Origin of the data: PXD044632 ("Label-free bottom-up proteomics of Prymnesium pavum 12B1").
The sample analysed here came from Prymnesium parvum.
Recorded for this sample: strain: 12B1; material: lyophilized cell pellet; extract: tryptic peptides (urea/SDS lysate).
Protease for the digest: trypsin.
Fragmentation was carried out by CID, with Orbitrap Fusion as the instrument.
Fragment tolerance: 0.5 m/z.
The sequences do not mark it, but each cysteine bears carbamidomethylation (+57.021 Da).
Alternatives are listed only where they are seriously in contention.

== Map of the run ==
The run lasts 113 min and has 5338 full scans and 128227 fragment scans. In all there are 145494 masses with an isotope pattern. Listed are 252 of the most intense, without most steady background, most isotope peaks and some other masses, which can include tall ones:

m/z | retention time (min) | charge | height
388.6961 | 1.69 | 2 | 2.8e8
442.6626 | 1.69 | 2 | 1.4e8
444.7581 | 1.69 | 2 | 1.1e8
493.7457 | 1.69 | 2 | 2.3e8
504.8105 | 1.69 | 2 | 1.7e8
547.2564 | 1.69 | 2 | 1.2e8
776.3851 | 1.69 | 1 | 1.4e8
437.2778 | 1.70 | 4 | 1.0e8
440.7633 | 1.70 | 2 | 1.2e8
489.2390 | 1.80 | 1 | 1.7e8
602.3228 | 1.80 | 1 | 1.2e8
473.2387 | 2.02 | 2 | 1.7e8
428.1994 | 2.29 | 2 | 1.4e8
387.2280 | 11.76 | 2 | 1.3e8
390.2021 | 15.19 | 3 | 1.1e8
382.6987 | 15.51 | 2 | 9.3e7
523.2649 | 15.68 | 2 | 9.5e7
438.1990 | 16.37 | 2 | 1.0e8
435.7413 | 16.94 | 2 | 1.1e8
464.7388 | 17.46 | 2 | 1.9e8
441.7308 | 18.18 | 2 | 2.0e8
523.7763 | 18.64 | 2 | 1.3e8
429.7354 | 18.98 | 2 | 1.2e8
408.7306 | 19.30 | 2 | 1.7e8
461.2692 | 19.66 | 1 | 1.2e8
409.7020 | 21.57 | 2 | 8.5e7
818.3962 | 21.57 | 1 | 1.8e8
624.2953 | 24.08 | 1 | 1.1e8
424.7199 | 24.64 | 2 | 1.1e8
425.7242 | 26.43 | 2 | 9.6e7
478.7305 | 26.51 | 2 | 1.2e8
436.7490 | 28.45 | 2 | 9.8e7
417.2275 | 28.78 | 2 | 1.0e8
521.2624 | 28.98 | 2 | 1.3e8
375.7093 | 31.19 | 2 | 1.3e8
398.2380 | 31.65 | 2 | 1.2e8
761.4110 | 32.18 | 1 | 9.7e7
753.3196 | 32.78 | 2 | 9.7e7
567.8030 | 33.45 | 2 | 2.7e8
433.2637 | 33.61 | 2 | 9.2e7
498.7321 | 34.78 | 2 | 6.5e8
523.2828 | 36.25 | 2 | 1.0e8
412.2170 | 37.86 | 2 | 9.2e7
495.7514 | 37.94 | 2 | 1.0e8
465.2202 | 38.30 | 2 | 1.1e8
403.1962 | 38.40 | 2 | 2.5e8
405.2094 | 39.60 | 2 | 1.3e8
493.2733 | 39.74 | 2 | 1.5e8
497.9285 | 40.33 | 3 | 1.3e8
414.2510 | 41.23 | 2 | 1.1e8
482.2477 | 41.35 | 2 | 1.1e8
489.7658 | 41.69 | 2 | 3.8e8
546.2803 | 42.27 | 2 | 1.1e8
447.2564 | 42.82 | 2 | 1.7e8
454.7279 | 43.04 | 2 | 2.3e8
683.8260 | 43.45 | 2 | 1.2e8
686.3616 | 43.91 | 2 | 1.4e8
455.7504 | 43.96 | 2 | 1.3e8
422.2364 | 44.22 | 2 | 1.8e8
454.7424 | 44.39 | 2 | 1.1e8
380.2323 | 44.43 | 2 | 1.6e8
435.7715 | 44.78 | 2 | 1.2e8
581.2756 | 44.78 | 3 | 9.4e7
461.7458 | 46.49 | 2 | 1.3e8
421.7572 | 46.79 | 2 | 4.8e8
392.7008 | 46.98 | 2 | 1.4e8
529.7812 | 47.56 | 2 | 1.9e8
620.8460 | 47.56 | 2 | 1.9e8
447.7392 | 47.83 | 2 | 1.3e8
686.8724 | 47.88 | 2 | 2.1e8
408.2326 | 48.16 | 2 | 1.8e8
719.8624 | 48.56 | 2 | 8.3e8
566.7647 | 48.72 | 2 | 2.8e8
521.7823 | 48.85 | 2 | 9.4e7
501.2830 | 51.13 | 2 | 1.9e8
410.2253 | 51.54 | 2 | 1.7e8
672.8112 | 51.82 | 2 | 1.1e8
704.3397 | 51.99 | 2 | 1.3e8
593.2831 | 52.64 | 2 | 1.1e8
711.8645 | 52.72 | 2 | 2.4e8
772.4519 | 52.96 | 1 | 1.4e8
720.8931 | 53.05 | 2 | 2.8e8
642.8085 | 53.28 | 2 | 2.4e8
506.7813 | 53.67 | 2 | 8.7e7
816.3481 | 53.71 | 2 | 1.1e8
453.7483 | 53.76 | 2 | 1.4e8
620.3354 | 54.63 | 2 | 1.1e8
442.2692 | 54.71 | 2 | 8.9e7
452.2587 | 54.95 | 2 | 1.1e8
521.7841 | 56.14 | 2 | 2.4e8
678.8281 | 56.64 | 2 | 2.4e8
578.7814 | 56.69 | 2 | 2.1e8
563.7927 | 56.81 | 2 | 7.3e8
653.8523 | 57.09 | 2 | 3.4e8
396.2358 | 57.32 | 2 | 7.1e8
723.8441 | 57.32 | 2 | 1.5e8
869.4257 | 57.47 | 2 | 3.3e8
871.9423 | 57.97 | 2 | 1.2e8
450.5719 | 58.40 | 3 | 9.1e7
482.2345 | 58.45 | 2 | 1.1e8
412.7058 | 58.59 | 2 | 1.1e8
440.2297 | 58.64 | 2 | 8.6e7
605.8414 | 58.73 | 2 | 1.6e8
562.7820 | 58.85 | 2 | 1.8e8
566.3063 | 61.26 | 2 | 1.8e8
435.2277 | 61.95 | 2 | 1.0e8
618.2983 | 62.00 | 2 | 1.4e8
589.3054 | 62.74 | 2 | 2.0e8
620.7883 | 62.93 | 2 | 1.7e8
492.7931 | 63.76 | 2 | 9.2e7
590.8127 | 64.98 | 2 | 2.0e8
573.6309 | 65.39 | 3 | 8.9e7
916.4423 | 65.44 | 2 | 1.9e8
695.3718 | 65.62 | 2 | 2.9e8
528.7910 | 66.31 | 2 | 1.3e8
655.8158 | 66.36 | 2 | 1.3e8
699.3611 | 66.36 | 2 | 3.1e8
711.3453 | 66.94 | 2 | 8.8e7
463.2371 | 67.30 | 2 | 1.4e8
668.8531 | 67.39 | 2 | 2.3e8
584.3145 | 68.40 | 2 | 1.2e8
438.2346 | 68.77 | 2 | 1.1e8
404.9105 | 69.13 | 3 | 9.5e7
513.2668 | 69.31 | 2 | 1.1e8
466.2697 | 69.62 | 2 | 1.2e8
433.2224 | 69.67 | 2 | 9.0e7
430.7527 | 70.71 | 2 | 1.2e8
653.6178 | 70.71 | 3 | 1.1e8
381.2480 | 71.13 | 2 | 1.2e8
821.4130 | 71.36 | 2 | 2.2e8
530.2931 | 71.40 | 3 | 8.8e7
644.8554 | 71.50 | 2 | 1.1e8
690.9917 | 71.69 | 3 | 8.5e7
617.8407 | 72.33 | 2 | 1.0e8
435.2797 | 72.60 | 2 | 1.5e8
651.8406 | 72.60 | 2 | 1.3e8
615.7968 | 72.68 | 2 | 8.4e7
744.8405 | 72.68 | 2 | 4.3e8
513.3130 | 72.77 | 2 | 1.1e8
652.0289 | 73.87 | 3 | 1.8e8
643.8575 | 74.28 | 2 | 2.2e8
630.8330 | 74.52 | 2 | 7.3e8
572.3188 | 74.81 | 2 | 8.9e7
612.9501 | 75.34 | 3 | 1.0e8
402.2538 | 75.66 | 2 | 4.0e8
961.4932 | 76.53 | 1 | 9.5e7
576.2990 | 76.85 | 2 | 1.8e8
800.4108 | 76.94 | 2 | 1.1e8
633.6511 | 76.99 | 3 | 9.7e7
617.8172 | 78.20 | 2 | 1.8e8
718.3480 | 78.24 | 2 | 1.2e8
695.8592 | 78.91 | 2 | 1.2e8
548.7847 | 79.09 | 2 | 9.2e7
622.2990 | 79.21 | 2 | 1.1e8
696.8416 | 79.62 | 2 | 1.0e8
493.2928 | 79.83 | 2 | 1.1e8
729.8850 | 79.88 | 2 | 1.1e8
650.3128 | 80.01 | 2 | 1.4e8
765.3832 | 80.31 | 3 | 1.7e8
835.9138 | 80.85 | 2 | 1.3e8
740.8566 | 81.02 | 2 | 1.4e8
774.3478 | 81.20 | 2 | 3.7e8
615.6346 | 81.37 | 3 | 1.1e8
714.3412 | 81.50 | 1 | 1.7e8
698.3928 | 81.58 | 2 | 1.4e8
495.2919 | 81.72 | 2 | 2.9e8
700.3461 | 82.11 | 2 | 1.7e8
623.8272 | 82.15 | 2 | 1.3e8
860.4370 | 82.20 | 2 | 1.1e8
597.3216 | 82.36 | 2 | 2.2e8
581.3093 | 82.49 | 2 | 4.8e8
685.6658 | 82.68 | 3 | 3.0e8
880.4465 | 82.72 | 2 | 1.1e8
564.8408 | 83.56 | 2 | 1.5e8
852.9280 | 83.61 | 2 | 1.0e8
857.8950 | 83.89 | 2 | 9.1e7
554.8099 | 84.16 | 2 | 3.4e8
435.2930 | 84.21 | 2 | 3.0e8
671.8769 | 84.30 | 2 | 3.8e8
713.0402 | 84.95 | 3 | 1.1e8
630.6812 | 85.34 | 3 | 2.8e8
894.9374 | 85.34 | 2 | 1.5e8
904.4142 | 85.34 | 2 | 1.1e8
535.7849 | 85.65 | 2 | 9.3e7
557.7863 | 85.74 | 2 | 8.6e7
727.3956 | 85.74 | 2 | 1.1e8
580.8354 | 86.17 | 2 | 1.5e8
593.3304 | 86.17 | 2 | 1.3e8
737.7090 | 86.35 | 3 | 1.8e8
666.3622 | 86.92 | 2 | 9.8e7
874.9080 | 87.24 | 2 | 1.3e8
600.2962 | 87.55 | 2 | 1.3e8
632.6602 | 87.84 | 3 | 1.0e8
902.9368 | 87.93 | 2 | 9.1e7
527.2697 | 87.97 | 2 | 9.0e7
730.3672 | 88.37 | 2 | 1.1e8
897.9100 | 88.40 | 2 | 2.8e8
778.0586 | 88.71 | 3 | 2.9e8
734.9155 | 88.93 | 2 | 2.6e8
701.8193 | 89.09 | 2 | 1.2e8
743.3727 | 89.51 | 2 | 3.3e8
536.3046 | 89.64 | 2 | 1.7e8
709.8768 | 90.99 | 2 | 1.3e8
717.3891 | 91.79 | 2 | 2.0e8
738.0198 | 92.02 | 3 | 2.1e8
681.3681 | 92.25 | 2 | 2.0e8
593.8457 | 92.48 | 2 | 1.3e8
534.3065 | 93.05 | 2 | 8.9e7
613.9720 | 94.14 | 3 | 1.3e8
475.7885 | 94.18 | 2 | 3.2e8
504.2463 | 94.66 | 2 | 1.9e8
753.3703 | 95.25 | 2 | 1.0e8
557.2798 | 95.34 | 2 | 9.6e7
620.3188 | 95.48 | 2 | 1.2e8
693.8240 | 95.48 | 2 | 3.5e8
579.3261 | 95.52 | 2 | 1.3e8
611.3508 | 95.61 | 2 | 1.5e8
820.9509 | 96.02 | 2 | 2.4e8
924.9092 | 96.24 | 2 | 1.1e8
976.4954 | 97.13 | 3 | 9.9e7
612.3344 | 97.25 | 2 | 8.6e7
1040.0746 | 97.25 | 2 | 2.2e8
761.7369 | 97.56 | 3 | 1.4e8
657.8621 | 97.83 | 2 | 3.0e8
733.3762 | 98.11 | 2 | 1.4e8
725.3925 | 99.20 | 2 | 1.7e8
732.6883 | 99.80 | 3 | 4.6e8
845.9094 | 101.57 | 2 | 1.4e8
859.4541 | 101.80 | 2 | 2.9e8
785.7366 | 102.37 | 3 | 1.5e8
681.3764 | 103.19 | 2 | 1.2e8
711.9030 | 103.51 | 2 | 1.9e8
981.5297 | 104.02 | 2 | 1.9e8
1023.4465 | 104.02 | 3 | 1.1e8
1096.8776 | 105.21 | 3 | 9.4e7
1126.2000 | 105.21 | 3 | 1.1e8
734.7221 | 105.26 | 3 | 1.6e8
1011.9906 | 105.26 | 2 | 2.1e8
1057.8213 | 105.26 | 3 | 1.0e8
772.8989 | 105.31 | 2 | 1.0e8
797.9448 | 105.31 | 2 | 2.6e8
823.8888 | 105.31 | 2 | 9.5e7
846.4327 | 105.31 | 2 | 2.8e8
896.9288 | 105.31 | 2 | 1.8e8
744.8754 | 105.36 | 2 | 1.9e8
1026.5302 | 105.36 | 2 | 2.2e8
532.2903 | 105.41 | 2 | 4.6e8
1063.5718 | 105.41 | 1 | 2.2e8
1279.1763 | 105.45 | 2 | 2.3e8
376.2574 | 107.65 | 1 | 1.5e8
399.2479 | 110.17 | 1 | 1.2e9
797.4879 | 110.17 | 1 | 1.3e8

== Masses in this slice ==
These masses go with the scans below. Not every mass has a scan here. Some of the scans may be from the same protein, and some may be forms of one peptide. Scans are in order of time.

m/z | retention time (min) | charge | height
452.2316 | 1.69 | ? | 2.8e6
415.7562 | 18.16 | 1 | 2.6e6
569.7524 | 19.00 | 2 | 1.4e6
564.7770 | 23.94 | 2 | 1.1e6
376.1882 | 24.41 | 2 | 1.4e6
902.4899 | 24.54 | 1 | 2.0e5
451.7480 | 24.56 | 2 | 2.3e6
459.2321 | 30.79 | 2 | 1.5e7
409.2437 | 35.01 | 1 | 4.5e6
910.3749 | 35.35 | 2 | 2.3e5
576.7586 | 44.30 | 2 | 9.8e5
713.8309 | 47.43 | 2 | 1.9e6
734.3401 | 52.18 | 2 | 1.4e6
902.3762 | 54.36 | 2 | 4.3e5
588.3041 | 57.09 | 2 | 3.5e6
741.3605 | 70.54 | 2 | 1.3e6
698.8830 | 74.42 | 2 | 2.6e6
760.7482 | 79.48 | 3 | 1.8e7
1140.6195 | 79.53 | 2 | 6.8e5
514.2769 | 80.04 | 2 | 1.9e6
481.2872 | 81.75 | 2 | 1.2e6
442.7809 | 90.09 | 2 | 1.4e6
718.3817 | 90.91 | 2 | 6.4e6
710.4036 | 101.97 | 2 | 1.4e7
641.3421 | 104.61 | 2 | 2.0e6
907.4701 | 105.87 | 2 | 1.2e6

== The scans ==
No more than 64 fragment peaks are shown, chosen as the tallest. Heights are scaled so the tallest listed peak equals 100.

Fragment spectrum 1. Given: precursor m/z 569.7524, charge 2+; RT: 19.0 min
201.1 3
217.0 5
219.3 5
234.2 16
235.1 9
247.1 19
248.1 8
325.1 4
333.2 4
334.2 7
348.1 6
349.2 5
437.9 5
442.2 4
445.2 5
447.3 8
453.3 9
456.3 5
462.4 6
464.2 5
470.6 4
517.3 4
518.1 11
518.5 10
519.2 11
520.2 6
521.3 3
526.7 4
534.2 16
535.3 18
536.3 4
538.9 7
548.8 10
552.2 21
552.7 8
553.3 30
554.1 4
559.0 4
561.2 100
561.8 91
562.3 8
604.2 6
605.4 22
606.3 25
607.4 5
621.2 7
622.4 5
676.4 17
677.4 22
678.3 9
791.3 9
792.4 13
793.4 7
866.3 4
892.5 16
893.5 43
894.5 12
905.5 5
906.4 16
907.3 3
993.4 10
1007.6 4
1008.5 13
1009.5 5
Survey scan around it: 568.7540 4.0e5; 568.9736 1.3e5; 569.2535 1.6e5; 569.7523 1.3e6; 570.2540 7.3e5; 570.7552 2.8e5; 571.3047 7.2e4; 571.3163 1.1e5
Ranking:
1) MDTDASGQVSK: near certain, 99%
Peak identities: 217.0 y2-NH3, 234.2 y2, 247.1 b2, 333.2 y3, 348.1 b3, 445.2 b4-H2O, 534.2 b5, 561.2 prec-H2O++, 605.4 y6, 621.2 b6, 676.4 y7, 678.3 b7, 791.3 y8, 892.5 y9, 1007.6 y10

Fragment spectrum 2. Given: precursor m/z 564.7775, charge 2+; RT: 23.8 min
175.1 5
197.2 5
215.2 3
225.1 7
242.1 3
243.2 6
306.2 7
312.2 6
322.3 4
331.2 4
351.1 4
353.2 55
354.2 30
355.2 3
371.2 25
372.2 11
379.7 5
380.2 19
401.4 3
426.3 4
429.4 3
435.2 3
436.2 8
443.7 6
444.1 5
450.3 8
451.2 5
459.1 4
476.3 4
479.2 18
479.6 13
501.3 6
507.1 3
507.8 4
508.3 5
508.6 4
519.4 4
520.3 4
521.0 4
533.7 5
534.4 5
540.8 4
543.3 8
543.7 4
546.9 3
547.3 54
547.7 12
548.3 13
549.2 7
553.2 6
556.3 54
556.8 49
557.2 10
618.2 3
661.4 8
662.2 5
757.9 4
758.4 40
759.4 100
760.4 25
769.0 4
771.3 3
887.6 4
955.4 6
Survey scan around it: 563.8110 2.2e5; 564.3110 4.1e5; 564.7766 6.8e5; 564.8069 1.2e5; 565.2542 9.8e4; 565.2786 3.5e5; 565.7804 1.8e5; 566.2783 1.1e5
Ranking: no confident match

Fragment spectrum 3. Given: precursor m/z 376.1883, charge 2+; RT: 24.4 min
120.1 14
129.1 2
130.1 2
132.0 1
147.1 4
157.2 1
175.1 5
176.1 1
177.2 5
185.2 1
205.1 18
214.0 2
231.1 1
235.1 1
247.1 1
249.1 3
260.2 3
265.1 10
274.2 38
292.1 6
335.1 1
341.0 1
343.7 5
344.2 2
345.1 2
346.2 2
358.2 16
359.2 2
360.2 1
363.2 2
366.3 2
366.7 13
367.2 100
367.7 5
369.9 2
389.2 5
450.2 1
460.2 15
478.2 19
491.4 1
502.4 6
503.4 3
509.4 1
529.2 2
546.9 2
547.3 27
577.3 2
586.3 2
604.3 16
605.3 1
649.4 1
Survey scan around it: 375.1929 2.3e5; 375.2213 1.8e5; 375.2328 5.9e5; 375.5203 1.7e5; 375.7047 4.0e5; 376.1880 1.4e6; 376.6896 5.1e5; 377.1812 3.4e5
Ranking:
1) FGSADVR: near certain, 99%
Peak identities: 175.1 y1, 177.2 a2, 205.1 b2, 265.1 y5-H2O++, 274.2 y2, 292.1 b3, 367.2 prec-H2O++, 389.2 y3, 460.2 y4 or b5-H2O, 478.2 b5, 529.2 y5-H2O, 547.3 y5, 586.3 y6-H2O, 604.3 y6, 605.3 y6 M+1

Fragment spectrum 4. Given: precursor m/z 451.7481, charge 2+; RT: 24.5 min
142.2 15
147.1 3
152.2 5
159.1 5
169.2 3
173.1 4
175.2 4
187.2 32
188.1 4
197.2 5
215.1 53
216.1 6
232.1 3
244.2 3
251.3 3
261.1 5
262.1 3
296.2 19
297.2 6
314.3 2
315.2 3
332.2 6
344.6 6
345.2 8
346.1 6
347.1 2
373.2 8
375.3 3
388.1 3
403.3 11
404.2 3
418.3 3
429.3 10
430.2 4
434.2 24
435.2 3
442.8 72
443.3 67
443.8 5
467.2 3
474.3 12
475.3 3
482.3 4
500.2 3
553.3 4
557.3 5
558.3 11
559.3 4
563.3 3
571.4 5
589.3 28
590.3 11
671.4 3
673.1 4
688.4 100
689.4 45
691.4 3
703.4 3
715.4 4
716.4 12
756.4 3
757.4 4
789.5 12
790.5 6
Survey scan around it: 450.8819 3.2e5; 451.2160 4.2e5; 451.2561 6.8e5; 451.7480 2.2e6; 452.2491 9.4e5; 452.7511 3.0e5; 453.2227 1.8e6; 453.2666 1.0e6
Ranking:
1) LTVDAAANK: near certain, 99%
Peak identities: 147.1 y1, 187.2 a2, 197.2 b2-H2O, 215.1 b2, 261.1 y2, 296.2 b3-H2O, 314.3 b3, 315.2 y3-NH3, 332.2 y3, 403.3 y4, 404.2 y4 M+1, 429.3 b4, 430.2 b4 M+1, 442.8 prec-H2O++, 474.3 y5, 475.3 y5 M+1, 482.3 b5-H2O, 500.2 b5, 553.3 b6-H2O, 589.3 y6, 590.3 y6 M+1, 671.4 y7-NH3, 688.4 y7, 689.4 y7 M+1, 756.4 b8, 789.5 y8, 790.5 y8 M+1

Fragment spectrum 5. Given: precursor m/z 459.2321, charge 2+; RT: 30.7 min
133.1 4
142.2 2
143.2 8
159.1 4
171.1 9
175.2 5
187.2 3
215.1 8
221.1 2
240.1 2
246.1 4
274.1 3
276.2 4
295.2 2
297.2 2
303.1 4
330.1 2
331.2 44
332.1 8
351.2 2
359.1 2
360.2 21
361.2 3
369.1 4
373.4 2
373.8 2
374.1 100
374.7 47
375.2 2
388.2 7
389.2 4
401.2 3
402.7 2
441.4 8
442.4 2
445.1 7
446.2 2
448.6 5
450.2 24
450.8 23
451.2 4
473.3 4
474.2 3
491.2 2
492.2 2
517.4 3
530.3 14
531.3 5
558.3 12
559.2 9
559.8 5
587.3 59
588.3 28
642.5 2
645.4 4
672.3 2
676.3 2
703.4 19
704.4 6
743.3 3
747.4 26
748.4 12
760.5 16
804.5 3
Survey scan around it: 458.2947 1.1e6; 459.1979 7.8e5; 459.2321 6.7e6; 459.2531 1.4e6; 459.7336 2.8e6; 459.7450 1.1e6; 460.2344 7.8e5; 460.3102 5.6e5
Ranking:
1) GLCGGINAR: near certain, 99%
Peak identities: 143.2 a2, 171.1 b2, 175.2 y1, 246.1 y2, 303.1 a3, 331.2 b3, 360.2 y3, 361.2 y3 M+1, 374.1 y7++, 388.2 b4, 445.1 b5, 446.2 b5 M+1, 450.2 prec-H2O++, 473.3 y4, 530.3 y5, 531.3 y5 M+1, 558.3 b6, 587.3 y6, 588.3 y6 M+1, 672.3 b7, 743.3 b8, 747.4 y7, 748.4 y7 M+1

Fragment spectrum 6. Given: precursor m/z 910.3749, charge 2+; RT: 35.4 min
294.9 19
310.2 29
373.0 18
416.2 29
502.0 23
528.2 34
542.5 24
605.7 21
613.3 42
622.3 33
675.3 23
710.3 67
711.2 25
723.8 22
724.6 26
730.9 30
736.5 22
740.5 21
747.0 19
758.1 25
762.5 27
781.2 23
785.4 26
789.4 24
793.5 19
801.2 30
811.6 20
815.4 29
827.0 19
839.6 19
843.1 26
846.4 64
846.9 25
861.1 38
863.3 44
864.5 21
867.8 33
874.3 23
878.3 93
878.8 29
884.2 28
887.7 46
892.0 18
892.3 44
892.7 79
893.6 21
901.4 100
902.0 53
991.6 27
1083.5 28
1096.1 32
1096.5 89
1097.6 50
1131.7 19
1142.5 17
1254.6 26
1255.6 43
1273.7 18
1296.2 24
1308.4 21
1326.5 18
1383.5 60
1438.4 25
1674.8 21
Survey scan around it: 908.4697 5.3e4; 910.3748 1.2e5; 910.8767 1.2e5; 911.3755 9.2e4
Ranking:
1) M[+15.9949]SAMESASNNASEM[+15.9949]ISK: likely, 70%
2) MSAM[+15.9949]ESASNNASEM[+15.9949]ISK: long shot, 30%
These differ only in where the modification sits.
Peak identities for the leading candidate: 710.3 y6, 711.2 y6 M+1, 758.1 y14++, 781.2 y7, 793.5 y15++, 901.4 prec-H2O++, 1096.5 y10, 1097.6 y10 M+1, 1254.6 y12, 1308.4 b13-H2O, 1326.5 b13, 1383.5 y13

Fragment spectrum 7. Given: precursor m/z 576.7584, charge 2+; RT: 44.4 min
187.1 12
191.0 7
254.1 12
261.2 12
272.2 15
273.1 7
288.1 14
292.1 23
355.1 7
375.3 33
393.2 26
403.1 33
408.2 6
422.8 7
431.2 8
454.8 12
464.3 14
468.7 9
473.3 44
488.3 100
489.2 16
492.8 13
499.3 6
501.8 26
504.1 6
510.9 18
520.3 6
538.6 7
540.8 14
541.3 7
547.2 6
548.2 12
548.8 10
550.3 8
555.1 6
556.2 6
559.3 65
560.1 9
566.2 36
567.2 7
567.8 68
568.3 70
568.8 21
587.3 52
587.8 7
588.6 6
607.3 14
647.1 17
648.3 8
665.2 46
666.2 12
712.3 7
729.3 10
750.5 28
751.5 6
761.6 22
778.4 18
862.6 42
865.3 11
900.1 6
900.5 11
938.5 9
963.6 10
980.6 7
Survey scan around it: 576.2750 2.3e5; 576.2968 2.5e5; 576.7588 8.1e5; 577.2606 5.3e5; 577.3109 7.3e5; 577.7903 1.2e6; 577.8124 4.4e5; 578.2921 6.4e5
Ranking:
1) DGDDYVINGGK: near certain, 99%
Peak identities: 187.1 y2-NH3, 261.2 y3, 288.1 b3, 375.3 y4, 403.1 b4, 488.3 y5, 489.2 y5 M+1, 548.2 b5-H2O, 566.2 b5, 567.2 b5 M+1, 567.8 prec-H2O++, 587.3 y6, 665.2 b6, 666.2 b6 M+1, 750.5 y7, 751.5 y7 M+1, 778.4 b7, 865.3 y8, 980.6 y9

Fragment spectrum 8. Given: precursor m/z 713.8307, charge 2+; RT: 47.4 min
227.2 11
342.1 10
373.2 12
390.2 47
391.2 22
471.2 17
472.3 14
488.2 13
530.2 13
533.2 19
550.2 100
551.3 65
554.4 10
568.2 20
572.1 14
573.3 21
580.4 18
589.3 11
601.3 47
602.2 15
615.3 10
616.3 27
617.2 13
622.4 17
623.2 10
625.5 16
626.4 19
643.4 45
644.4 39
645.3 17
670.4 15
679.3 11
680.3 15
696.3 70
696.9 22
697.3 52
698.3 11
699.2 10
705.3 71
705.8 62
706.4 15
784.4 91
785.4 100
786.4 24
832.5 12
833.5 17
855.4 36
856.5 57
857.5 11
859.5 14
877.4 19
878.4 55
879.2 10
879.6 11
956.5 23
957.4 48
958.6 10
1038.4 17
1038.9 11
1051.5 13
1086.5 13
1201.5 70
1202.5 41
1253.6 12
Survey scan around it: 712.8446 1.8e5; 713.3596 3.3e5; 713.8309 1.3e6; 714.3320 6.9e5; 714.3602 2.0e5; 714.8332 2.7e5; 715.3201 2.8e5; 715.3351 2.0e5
Ranking:
1) IIDETAAYCSQR: near certain, 99%
Peak identities: 227.2 b2, 342.1 b3, 373.2 y3-NH3, 390.2 y3, 471.2 b4, 533.2 y4-NH3, 550.2 y4, 554.4 b5-H2O, 643.4 b6, 696.3 b7-H2O or y5-NH3, 705.8 prec-NH3++, 784.4 y6, 855.4 y7, 859.5 b8-H2O, 877.4 b8, 956.5 y8

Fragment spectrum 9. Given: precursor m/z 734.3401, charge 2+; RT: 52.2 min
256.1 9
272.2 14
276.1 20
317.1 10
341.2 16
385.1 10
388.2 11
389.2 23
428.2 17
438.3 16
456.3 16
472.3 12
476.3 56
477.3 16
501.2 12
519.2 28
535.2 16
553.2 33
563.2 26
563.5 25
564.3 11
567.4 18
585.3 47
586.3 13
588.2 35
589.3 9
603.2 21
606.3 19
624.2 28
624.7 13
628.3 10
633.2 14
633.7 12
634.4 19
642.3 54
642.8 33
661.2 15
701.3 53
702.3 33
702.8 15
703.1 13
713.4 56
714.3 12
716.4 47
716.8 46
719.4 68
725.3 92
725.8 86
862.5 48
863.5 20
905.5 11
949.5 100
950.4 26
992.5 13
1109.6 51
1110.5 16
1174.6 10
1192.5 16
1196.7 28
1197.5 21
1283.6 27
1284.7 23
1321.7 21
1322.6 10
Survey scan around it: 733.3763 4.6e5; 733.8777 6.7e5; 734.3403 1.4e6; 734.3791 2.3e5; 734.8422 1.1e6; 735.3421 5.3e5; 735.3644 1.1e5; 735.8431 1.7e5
Ranking:
1) ALSSCSMPASSIEK: near certain, 99%
Peak identities: 272.2 b3, 276.1 y2, 341.2 b4-H2O, 389.2 y3, 476.3 y4, 477.3 y4 M+1, 501.2 b5-H2O, 519.2 b5, 563.2 y5, 588.2 b6-H2O, 589.3 b6-H2O M+1, 606.3 b6, 634.4 y6, 642.3 y12++, 719.4 b7-H2O, 725.3 prec-H2O++, 862.5 y8, 863.5 y8 M+1, 905.5 b9, 949.5 y9, 950.4 y9 M+1, 992.5 b10, 1109.6 y10, 1110.5 y10 M+1, 1174.6 b12-H2O, 1192.5 b12, 1196.7 y11, 1197.5 y11 M+1, 1283.6 y12, 1284.7 y12 M+1, 1321.7 b13, 1322.6 b13 M+1

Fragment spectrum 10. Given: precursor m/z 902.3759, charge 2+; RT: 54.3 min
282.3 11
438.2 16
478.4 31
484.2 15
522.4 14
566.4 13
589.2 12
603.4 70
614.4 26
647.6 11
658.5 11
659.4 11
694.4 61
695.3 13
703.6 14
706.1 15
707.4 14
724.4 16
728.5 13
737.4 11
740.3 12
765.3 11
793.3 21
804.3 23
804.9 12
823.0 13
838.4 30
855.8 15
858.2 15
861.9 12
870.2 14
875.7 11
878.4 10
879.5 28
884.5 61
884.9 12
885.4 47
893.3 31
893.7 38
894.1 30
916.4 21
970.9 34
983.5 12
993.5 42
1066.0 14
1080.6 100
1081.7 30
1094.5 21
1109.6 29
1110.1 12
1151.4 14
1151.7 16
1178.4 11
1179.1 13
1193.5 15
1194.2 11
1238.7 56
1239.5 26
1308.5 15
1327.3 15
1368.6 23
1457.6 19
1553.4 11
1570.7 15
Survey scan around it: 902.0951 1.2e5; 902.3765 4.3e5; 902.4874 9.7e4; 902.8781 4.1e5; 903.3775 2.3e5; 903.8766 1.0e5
Ranking:
1) MSAM[+15.9949]ESASNNASEMISK: likely, 75%
2) M[+15.9949]SAMESASNNASEMISK: long shot, 25%
These differ only in where the modification sits.
Peak identities for the leading candidate: 478.4 y4, 566.4 b5, 694.4 y6, 695.3 y6 M+1, 724.4 b7, 793.3 b8-H2O or y15++, 879.5 y8, 893.7 prec-H2O++, 993.5 y9, 1080.6 y10, 1081.7 y10 M+1, 1151.7 y11, 1238.7 y12, 1239.5 y12 M+1, 1308.5 b13-H2O, 1457.6 b14, 1570.7 b15

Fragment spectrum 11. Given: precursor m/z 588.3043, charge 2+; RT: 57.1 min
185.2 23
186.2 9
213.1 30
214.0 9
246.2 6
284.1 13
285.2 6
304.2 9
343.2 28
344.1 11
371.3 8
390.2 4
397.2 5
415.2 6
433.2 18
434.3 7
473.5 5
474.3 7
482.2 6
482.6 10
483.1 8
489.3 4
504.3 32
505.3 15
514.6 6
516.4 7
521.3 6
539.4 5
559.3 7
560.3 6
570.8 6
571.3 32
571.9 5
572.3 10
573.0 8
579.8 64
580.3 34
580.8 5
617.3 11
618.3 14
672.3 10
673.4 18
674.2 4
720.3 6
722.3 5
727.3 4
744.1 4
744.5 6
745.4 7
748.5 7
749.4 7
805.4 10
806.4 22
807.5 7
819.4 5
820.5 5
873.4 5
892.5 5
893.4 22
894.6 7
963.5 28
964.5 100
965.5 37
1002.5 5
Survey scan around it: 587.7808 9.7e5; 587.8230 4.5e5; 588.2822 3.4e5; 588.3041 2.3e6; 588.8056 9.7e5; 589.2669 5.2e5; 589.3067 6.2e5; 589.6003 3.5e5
Ranking:
1) VIASGMLAEER: near certain, 99%
Peak identities: 185.2 a2, 213.1 b2, 284.1 b3, 304.2 y2, 343.2 a4, 371.3 b4, 415.2 y3-H2O, 433.2 y3, 434.3 y3 M+1, 482.2 y9++, 504.3 y4, 505.3 y4 M+1, 559.3 b6, 579.8 prec-H2O++, 617.3 y5, 672.3 b7, 748.5 y6, 805.4 y7, 892.5 y8, 963.5 y9

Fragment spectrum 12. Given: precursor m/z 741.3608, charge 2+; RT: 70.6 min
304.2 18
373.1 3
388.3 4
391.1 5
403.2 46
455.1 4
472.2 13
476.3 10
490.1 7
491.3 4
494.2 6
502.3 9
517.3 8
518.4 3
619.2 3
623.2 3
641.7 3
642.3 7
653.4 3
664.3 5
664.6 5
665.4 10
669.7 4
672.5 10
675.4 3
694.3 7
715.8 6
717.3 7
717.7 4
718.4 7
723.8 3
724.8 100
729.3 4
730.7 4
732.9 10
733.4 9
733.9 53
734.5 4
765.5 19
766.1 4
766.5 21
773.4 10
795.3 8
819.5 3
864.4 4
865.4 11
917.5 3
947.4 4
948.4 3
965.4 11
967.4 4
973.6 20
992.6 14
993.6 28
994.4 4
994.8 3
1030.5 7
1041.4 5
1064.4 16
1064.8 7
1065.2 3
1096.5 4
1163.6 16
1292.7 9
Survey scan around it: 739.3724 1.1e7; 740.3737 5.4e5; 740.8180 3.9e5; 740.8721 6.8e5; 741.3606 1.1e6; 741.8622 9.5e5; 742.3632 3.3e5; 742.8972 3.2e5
Ranking:
1) SSDTVQVTFENVR: very likely, 90%
Peak identities: 373.1 b4-H2O, 388.3 y3, 391.1 b4, 472.2 b5-H2O, 490.1 b5, 517.3 y4, 518.4 y4 M+1, 664.3 y5, 717.3 b7, 765.5 y6, 864.4 y7, 947.4 b9-H2O, 965.4 b9, 992.6 y8

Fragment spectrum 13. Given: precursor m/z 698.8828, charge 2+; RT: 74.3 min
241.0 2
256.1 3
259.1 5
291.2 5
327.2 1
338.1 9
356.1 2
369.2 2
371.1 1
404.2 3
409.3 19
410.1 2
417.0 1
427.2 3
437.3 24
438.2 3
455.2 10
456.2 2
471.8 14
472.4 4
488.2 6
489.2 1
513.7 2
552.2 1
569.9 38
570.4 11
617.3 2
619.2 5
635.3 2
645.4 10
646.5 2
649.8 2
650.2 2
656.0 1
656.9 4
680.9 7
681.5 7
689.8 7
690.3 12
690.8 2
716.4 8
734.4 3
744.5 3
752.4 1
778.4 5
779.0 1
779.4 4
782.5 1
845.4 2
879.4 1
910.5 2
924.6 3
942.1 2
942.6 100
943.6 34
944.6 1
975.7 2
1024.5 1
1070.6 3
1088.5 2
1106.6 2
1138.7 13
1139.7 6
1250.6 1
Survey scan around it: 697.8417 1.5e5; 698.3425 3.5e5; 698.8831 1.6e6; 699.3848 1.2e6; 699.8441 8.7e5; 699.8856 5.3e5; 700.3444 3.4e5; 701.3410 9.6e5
Ranking:
1) EEPVPTVQIIGSK: near certain, 99%
Peak identities: 259.1 b2, 291.2 y3, 338.1 b3-H2O, 404.2 y4, 427.2 a4, 437.3 b4-H2O, 455.2 b4, 456.2 b4 M+1, 471.8 y9++, 569.9 y11++, 645.4 y6, 646.5 y6 M+1, 689.8 prec-H2O++, 734.4 b7-H2O, 744.5 y7, 752.4 b7, 845.4 y8, 924.6 y9-H2O, 942.6 y9, 943.6 y9 M+1, 1106.6 b10, 1138.7 y11, 1139.7 y11 M+1

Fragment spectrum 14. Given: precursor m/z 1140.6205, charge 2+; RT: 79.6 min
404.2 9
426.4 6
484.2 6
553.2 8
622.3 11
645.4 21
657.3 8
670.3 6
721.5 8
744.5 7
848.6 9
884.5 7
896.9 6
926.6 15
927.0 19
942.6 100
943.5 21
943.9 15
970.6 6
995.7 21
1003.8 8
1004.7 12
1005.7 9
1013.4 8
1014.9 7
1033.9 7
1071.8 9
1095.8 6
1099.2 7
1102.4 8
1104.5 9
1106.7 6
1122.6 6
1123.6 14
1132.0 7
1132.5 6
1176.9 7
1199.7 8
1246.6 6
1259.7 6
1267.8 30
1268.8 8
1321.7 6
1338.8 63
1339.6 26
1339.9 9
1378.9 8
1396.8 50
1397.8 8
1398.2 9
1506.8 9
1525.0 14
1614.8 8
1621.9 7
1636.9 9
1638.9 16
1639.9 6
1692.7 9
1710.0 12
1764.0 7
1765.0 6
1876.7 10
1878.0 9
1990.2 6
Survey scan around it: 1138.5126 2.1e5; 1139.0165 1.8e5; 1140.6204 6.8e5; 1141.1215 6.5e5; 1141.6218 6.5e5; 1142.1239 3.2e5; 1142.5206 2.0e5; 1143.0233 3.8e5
Against scan 13, the neutral mass is about 883.48 Da heavier. Recurring here: that scan's y4, y6, y7 and y9. Moved by the same mass: scan 13's b4 to 1338.8 (b13 here), b10 to 1990.2 (b19 here).
Ranking:
1) LTVDAAANKEEPVPTVQIIGSK: near certain, 99%
Peak identities: 404.2 y4, 645.4 y6, 744.5 y7, 884.5 b9, 927.0 y18++, 942.6 y9, 943.5 y9 M+1, 995.7 b19++ or b10-H2O, 1013.4 b10, 1267.8 y12, 1268.8 y12 M+1, 1321.7 b13-NH3, 1338.8 b13, 1378.9 y13-H2O, 1396.8 y13, 1397.8 y13 M+1, 1506.8 y14-H2O, 1525.0 y14, 1621.9 y15-NH3, 1638.9 y15, 1639.9 y15 M+1, 1710.0 y16, 1990.2 b19

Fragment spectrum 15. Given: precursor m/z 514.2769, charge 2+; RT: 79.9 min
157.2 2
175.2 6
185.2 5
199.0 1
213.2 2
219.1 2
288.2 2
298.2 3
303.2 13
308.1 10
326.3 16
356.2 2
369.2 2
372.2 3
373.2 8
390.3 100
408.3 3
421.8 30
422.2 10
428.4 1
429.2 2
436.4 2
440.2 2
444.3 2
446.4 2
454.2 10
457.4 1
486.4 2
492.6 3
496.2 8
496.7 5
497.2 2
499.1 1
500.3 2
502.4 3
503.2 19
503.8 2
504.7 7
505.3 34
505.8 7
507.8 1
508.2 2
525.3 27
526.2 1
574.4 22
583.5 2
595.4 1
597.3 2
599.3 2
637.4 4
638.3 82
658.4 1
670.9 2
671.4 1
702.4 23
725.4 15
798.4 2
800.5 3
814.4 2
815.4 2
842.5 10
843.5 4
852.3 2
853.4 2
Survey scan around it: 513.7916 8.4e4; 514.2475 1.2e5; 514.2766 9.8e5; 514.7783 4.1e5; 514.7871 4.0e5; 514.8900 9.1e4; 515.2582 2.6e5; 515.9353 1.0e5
Ranking:
1) [+27.9949]-PSLQALSQR: very likely, 90%
Peak identities: 157.2 y1-H2O, 175.2 y1, 185.2 a2, 298.2 a3, 303.2 y2, 308.1 b3-H2O, 326.3 b3, 372.2 y3-H2O, 373.2 y3-NH3, 390.3 y3, 408.3 y7++, 454.2 b4, 503.2 y4, 505.3 prec-H2O++, 525.3 b5, 526.2 b5 M+1, 574.4 y5, 638.3 b6, 702.4 y6, 725.4 b7, 798.4 y7-NH3, 815.4 y7

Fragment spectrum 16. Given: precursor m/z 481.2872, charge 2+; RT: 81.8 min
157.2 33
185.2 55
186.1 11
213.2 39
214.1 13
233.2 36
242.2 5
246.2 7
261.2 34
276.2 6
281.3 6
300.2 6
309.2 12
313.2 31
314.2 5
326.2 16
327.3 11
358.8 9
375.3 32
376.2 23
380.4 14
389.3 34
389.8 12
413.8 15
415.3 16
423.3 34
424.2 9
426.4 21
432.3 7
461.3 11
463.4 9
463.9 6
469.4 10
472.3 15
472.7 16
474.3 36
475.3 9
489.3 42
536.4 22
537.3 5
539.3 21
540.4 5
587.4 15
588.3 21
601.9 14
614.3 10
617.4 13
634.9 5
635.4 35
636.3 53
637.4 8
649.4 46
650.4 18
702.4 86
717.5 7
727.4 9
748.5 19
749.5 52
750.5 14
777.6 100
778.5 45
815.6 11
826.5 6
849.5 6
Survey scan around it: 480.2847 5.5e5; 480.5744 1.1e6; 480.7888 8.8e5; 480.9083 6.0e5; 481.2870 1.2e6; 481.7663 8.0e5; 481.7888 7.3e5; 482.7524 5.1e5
Ranking:
1) AIQLIFEK: near certain, 99%
Peak identities: 157.2 a2, 185.2 b2, 276.2 y2, 313.2 b3, 389.3 y6++, 423.3 y3, 424.2 y3 M+1, 426.4 b4, 472.3 prec-H2O++, 536.4 y4, 537.3 y4 M+1, 539.3 b5, 540.4 b5 M+1, 649.4 y5, 650.4 y5 M+1, 777.6 y6, 778.5 y6 M+1, 815.6 b7

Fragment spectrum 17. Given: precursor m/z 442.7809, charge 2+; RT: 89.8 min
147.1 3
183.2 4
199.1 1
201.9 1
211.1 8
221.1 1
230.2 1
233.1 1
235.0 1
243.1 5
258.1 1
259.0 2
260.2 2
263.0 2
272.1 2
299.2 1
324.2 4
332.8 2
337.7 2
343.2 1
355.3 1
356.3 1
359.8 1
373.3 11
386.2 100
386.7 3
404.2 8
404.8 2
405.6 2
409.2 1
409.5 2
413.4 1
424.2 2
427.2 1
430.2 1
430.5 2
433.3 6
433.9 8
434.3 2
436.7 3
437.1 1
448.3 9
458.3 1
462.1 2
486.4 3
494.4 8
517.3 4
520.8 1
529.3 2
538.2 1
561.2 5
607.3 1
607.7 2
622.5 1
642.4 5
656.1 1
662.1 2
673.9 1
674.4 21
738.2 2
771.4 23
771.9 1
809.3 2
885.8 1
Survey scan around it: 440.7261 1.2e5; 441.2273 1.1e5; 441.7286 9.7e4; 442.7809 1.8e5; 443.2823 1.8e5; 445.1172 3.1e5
Ranking:
1) IPLIPGFK: very likely, 90%
Peak identities: 147.1 y1, 183.2 a2, 211.1 b2, 324.2 b3, 337.7 y6++, 386.2 y7++, 433.9 prec-H2O++, 448.3 y4, 517.3 b5-NH3, 561.2 y5, 674.4 y6, 771.4 y7

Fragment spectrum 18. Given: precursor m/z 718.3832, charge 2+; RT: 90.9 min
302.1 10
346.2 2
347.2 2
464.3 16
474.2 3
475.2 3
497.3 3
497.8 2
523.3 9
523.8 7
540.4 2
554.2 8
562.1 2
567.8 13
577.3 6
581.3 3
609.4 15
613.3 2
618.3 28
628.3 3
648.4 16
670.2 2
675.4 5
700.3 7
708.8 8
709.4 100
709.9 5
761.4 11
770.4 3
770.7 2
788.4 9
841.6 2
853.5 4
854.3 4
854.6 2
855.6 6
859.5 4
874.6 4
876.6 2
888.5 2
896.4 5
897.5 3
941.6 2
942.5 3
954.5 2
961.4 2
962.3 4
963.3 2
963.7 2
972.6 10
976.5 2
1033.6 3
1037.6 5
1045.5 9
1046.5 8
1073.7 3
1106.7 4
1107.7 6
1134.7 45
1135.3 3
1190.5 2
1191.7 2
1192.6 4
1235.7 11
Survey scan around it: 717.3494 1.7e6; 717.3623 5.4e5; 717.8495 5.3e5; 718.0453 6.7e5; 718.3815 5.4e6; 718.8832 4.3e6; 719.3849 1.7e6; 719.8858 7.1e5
Ranking:
1) AETPYLLAITTDK: near certain, 99%
Peak identities: 302.1 b3, 346.2 y3-NH3, 464.3 y4, 567.8 y10++, 577.3 y5, 609.4 y11-H2O++, 618.3 y11++, 648.4 y6, 675.4 b6, 709.4 prec-H2O++, 761.4 y7, 770.4 b7-H2O, 788.4 b7, 841.6 b8-H2O, 859.5 b8, 874.6 y8, 954.5 b9-H2O, 972.6 b9, 1037.6 y9, 1045.5 a10, 1073.7 b10, 1134.7 y10, 1235.7 y11

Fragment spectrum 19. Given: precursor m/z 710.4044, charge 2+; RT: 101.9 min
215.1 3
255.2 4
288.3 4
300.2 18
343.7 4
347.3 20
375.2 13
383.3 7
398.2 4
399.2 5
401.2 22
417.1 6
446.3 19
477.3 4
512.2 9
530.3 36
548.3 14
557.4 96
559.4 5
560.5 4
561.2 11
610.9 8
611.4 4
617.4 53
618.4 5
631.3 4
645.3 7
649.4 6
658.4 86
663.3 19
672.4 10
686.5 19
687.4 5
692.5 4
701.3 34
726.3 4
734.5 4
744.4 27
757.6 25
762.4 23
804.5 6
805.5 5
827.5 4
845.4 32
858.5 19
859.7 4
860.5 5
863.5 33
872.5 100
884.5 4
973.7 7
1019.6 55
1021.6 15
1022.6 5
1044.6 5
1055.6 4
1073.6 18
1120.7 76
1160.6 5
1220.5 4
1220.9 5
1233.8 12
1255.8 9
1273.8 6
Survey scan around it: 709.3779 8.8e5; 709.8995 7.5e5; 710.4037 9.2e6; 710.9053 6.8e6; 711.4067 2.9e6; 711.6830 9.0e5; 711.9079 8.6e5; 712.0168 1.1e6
Ranking:
1) SVITFDVTPISIK: near certain, 99%
Peak identities: 300.2 b3, 347.3 y3, 383.3 b4-H2O, 401.2 b4, 530.3 b5-H2O, 548.3 b5, 557.4 y5, 561.2 y10++, 617.4 y11++, 645.3 b6-H2O, 658.4 y6, 663.3 b6, 701.3 prec-H2O++, 734.5 a7, 744.4 b7-H2O, 757.6 y7, 762.4 b7, 845.4 b8-H2O, 863.5 b8, 872.5 y8, 1019.6 y9, 1055.6 b10-H2O, 1073.6 b10, 1120.7 y10, 1160.6 b11, 1233.8 y11, 1255.8 b12-H2O, 1273.8 b12

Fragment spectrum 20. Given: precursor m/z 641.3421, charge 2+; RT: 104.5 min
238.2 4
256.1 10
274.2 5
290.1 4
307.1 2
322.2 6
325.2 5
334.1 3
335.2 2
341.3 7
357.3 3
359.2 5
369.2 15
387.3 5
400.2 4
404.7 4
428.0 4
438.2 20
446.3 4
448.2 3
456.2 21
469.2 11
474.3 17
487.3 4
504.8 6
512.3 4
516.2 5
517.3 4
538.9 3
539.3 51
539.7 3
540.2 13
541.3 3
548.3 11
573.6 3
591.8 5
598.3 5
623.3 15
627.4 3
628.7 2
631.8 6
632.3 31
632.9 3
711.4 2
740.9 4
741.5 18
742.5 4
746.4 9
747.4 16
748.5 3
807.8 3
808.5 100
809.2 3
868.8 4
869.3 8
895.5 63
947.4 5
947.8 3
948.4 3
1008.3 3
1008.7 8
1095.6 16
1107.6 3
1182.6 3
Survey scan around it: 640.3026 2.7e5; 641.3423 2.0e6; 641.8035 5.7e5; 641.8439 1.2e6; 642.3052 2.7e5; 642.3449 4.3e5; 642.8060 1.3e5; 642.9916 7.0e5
Ranking:
1) VSSLSPIEFFR: near certain, 99%
Peak identities: 256.1 b3-H2O, 274.2 b3, 322.2 y2, 359.2 a4, 369.2 b4-H2O, 387.3 b4, 446.3 a5, 456.2 b5-H2O, 469.2 y3, 474.3 b5, 504.8 y8++, 539.3 y9-H2O++, 548.3 y9++, 591.8 y10++, 598.3 y4, 632.3 prec-H2O++, 711.4 y5, 808.5 y6, 895.5 y7, 1008.7 y8, 1095.6 y9, 1107.6 b10, 1182.6 y10

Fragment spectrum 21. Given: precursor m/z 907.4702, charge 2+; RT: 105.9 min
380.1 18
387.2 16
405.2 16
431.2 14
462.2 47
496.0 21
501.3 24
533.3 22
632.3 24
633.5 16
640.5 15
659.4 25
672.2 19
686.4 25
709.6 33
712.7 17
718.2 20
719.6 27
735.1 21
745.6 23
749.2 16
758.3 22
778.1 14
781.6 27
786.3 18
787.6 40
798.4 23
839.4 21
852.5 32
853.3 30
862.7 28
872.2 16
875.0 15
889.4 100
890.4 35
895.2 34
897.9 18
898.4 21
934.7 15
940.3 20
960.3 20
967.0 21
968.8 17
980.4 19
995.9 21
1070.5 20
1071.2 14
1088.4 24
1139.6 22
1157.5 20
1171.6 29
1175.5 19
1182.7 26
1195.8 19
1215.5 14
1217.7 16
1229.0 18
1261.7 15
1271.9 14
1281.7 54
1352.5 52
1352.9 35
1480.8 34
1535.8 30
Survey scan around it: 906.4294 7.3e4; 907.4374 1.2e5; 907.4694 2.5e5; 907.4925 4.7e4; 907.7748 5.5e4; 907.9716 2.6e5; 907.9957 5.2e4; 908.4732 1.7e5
Ranking:
1) [-17.0265]-QAVITTELTEIVAGAESV: near certain, 99%
Peak identities: 387.2 y4-H2O, 405.2 y4, 462.2 y5, 496.0 b5, 533.3 y6, 632.3 y7, 745.6 y8, 839.4 b8, 898.4 prec-H2O++, 1070.5 y11-H2O, 1088.4 y11, 1182.7 b11, 1217.7 y12, 1281.7 b12, 1352.5 b13, 1480.8 b15

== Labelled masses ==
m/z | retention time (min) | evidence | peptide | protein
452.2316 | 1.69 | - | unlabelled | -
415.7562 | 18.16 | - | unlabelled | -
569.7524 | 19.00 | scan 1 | MDTDASGQVSK | EF-hand domain-containing protein (A0AB34IL00)
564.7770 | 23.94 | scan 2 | unlabelled | -
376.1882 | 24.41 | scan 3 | FGSADVR | Acyl-CoA dehydrogenase (A0AB34IK87)
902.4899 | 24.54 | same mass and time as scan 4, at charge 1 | LTVDAAANK | ATP synthase subunit gamma (A0AB34JB12)
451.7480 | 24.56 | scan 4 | LTVDAAANK | ATP synthase subunit gamma (A0AB34JB12)
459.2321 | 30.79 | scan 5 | GLCGGINAR | ATP synthase subunit gamma (A0AB34JB12)
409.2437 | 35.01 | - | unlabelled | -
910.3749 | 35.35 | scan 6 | M[+15.9949]SAMESASNNASEM[+15.9949]ISK (site uncertain) | ATP synthase subunit gamma (A0AB34JB12)
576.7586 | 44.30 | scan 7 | DGDDYVINGGK | Acyl-CoA dehydrogenase (A0AB34IK87)
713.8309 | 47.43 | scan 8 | IIDETAAYCSQR | Acyl-CoA dehydrogenase (A0AB34IK87)
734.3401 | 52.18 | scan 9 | ALSSCSMPASSIEK | EF-hand domain-containing protein (A0AB34IL00)
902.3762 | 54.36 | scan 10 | MSAM[+15.9949]ESASNNASEMISK (site uncertain) | ATP synthase subunit gamma (A0AB34JB12)
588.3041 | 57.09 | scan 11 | VIASGMLAEER | B30.2/SPRY domain-containing protein (A0AB34JRU4)
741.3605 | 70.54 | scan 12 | SSDTVQVTFENVR | Acyl-CoA dehydrogenase (A0AB34IK87)
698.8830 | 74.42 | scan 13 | EEPVPTVQIIGSK | ATP synthase subunit gamma (A0AB34JB12)
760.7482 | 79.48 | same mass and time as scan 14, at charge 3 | LTVDAAANKEEPVPTVQIIGSK | ATP synthase subunit gamma (A0AB34JB12)
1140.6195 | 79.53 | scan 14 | LTVDAAANKEEPVPTVQIIGSK | ATP synthase subunit gamma (A0AB34JB12)
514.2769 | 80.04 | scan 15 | [+27.9949]-PSLQALSQR | ATP synthase subunit gamma (A0AB34JB12)
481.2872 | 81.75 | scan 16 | AIQLIFEK | EF-hand domain-containing protein (A0AB34IL00)
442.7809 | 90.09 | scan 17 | IPLIPGFK | EF-hand domain-containing protein (A0AB34IL00)
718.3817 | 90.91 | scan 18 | AETPYLLAITTDK | ATP synthase subunit gamma (A0AB34JB12)
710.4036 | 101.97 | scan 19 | SVITFDVTPISIK | ATP synthase subunit gamma (A0AB34JB12)
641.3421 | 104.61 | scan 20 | VSSLSPIEFFR | EF-hand domain-containing protein (A0AB34IL00)
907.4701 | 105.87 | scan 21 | [-17.0265]-QAVITTELTEIVAGAESV | ATP synthase subunit gamma (A0AB34JB12)

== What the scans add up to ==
- Scans 1, 9, 16, 17 and 20: 5 peptides of EF-hand domain-containing protein (AB1Y20_011141, A0AB34IL00). These scans cover residues 94-101, 108-118, 217-230, 283-293 and 309-316 of its 369 residues.
- Scans 3, 7, 8 and 12: 4 peptides of Acyl-CoA dehydrogenase (AB1Y20_011597, A0AB34IK87). These scans cover residues 162-168, 205-215, 271-283 and 322-333 of its 452 residues.
- Scans 4, 5, 6, 10, 13, 14, 15, 18, 19 and 21: 9 peptides of ATP synthase subunit gamma (AB1Y20_003117, A0AB34JB12). These scans cover residues 2-10, 65-86, 93-114, 168-180, 232-248 and 258-275 of its 275 residues.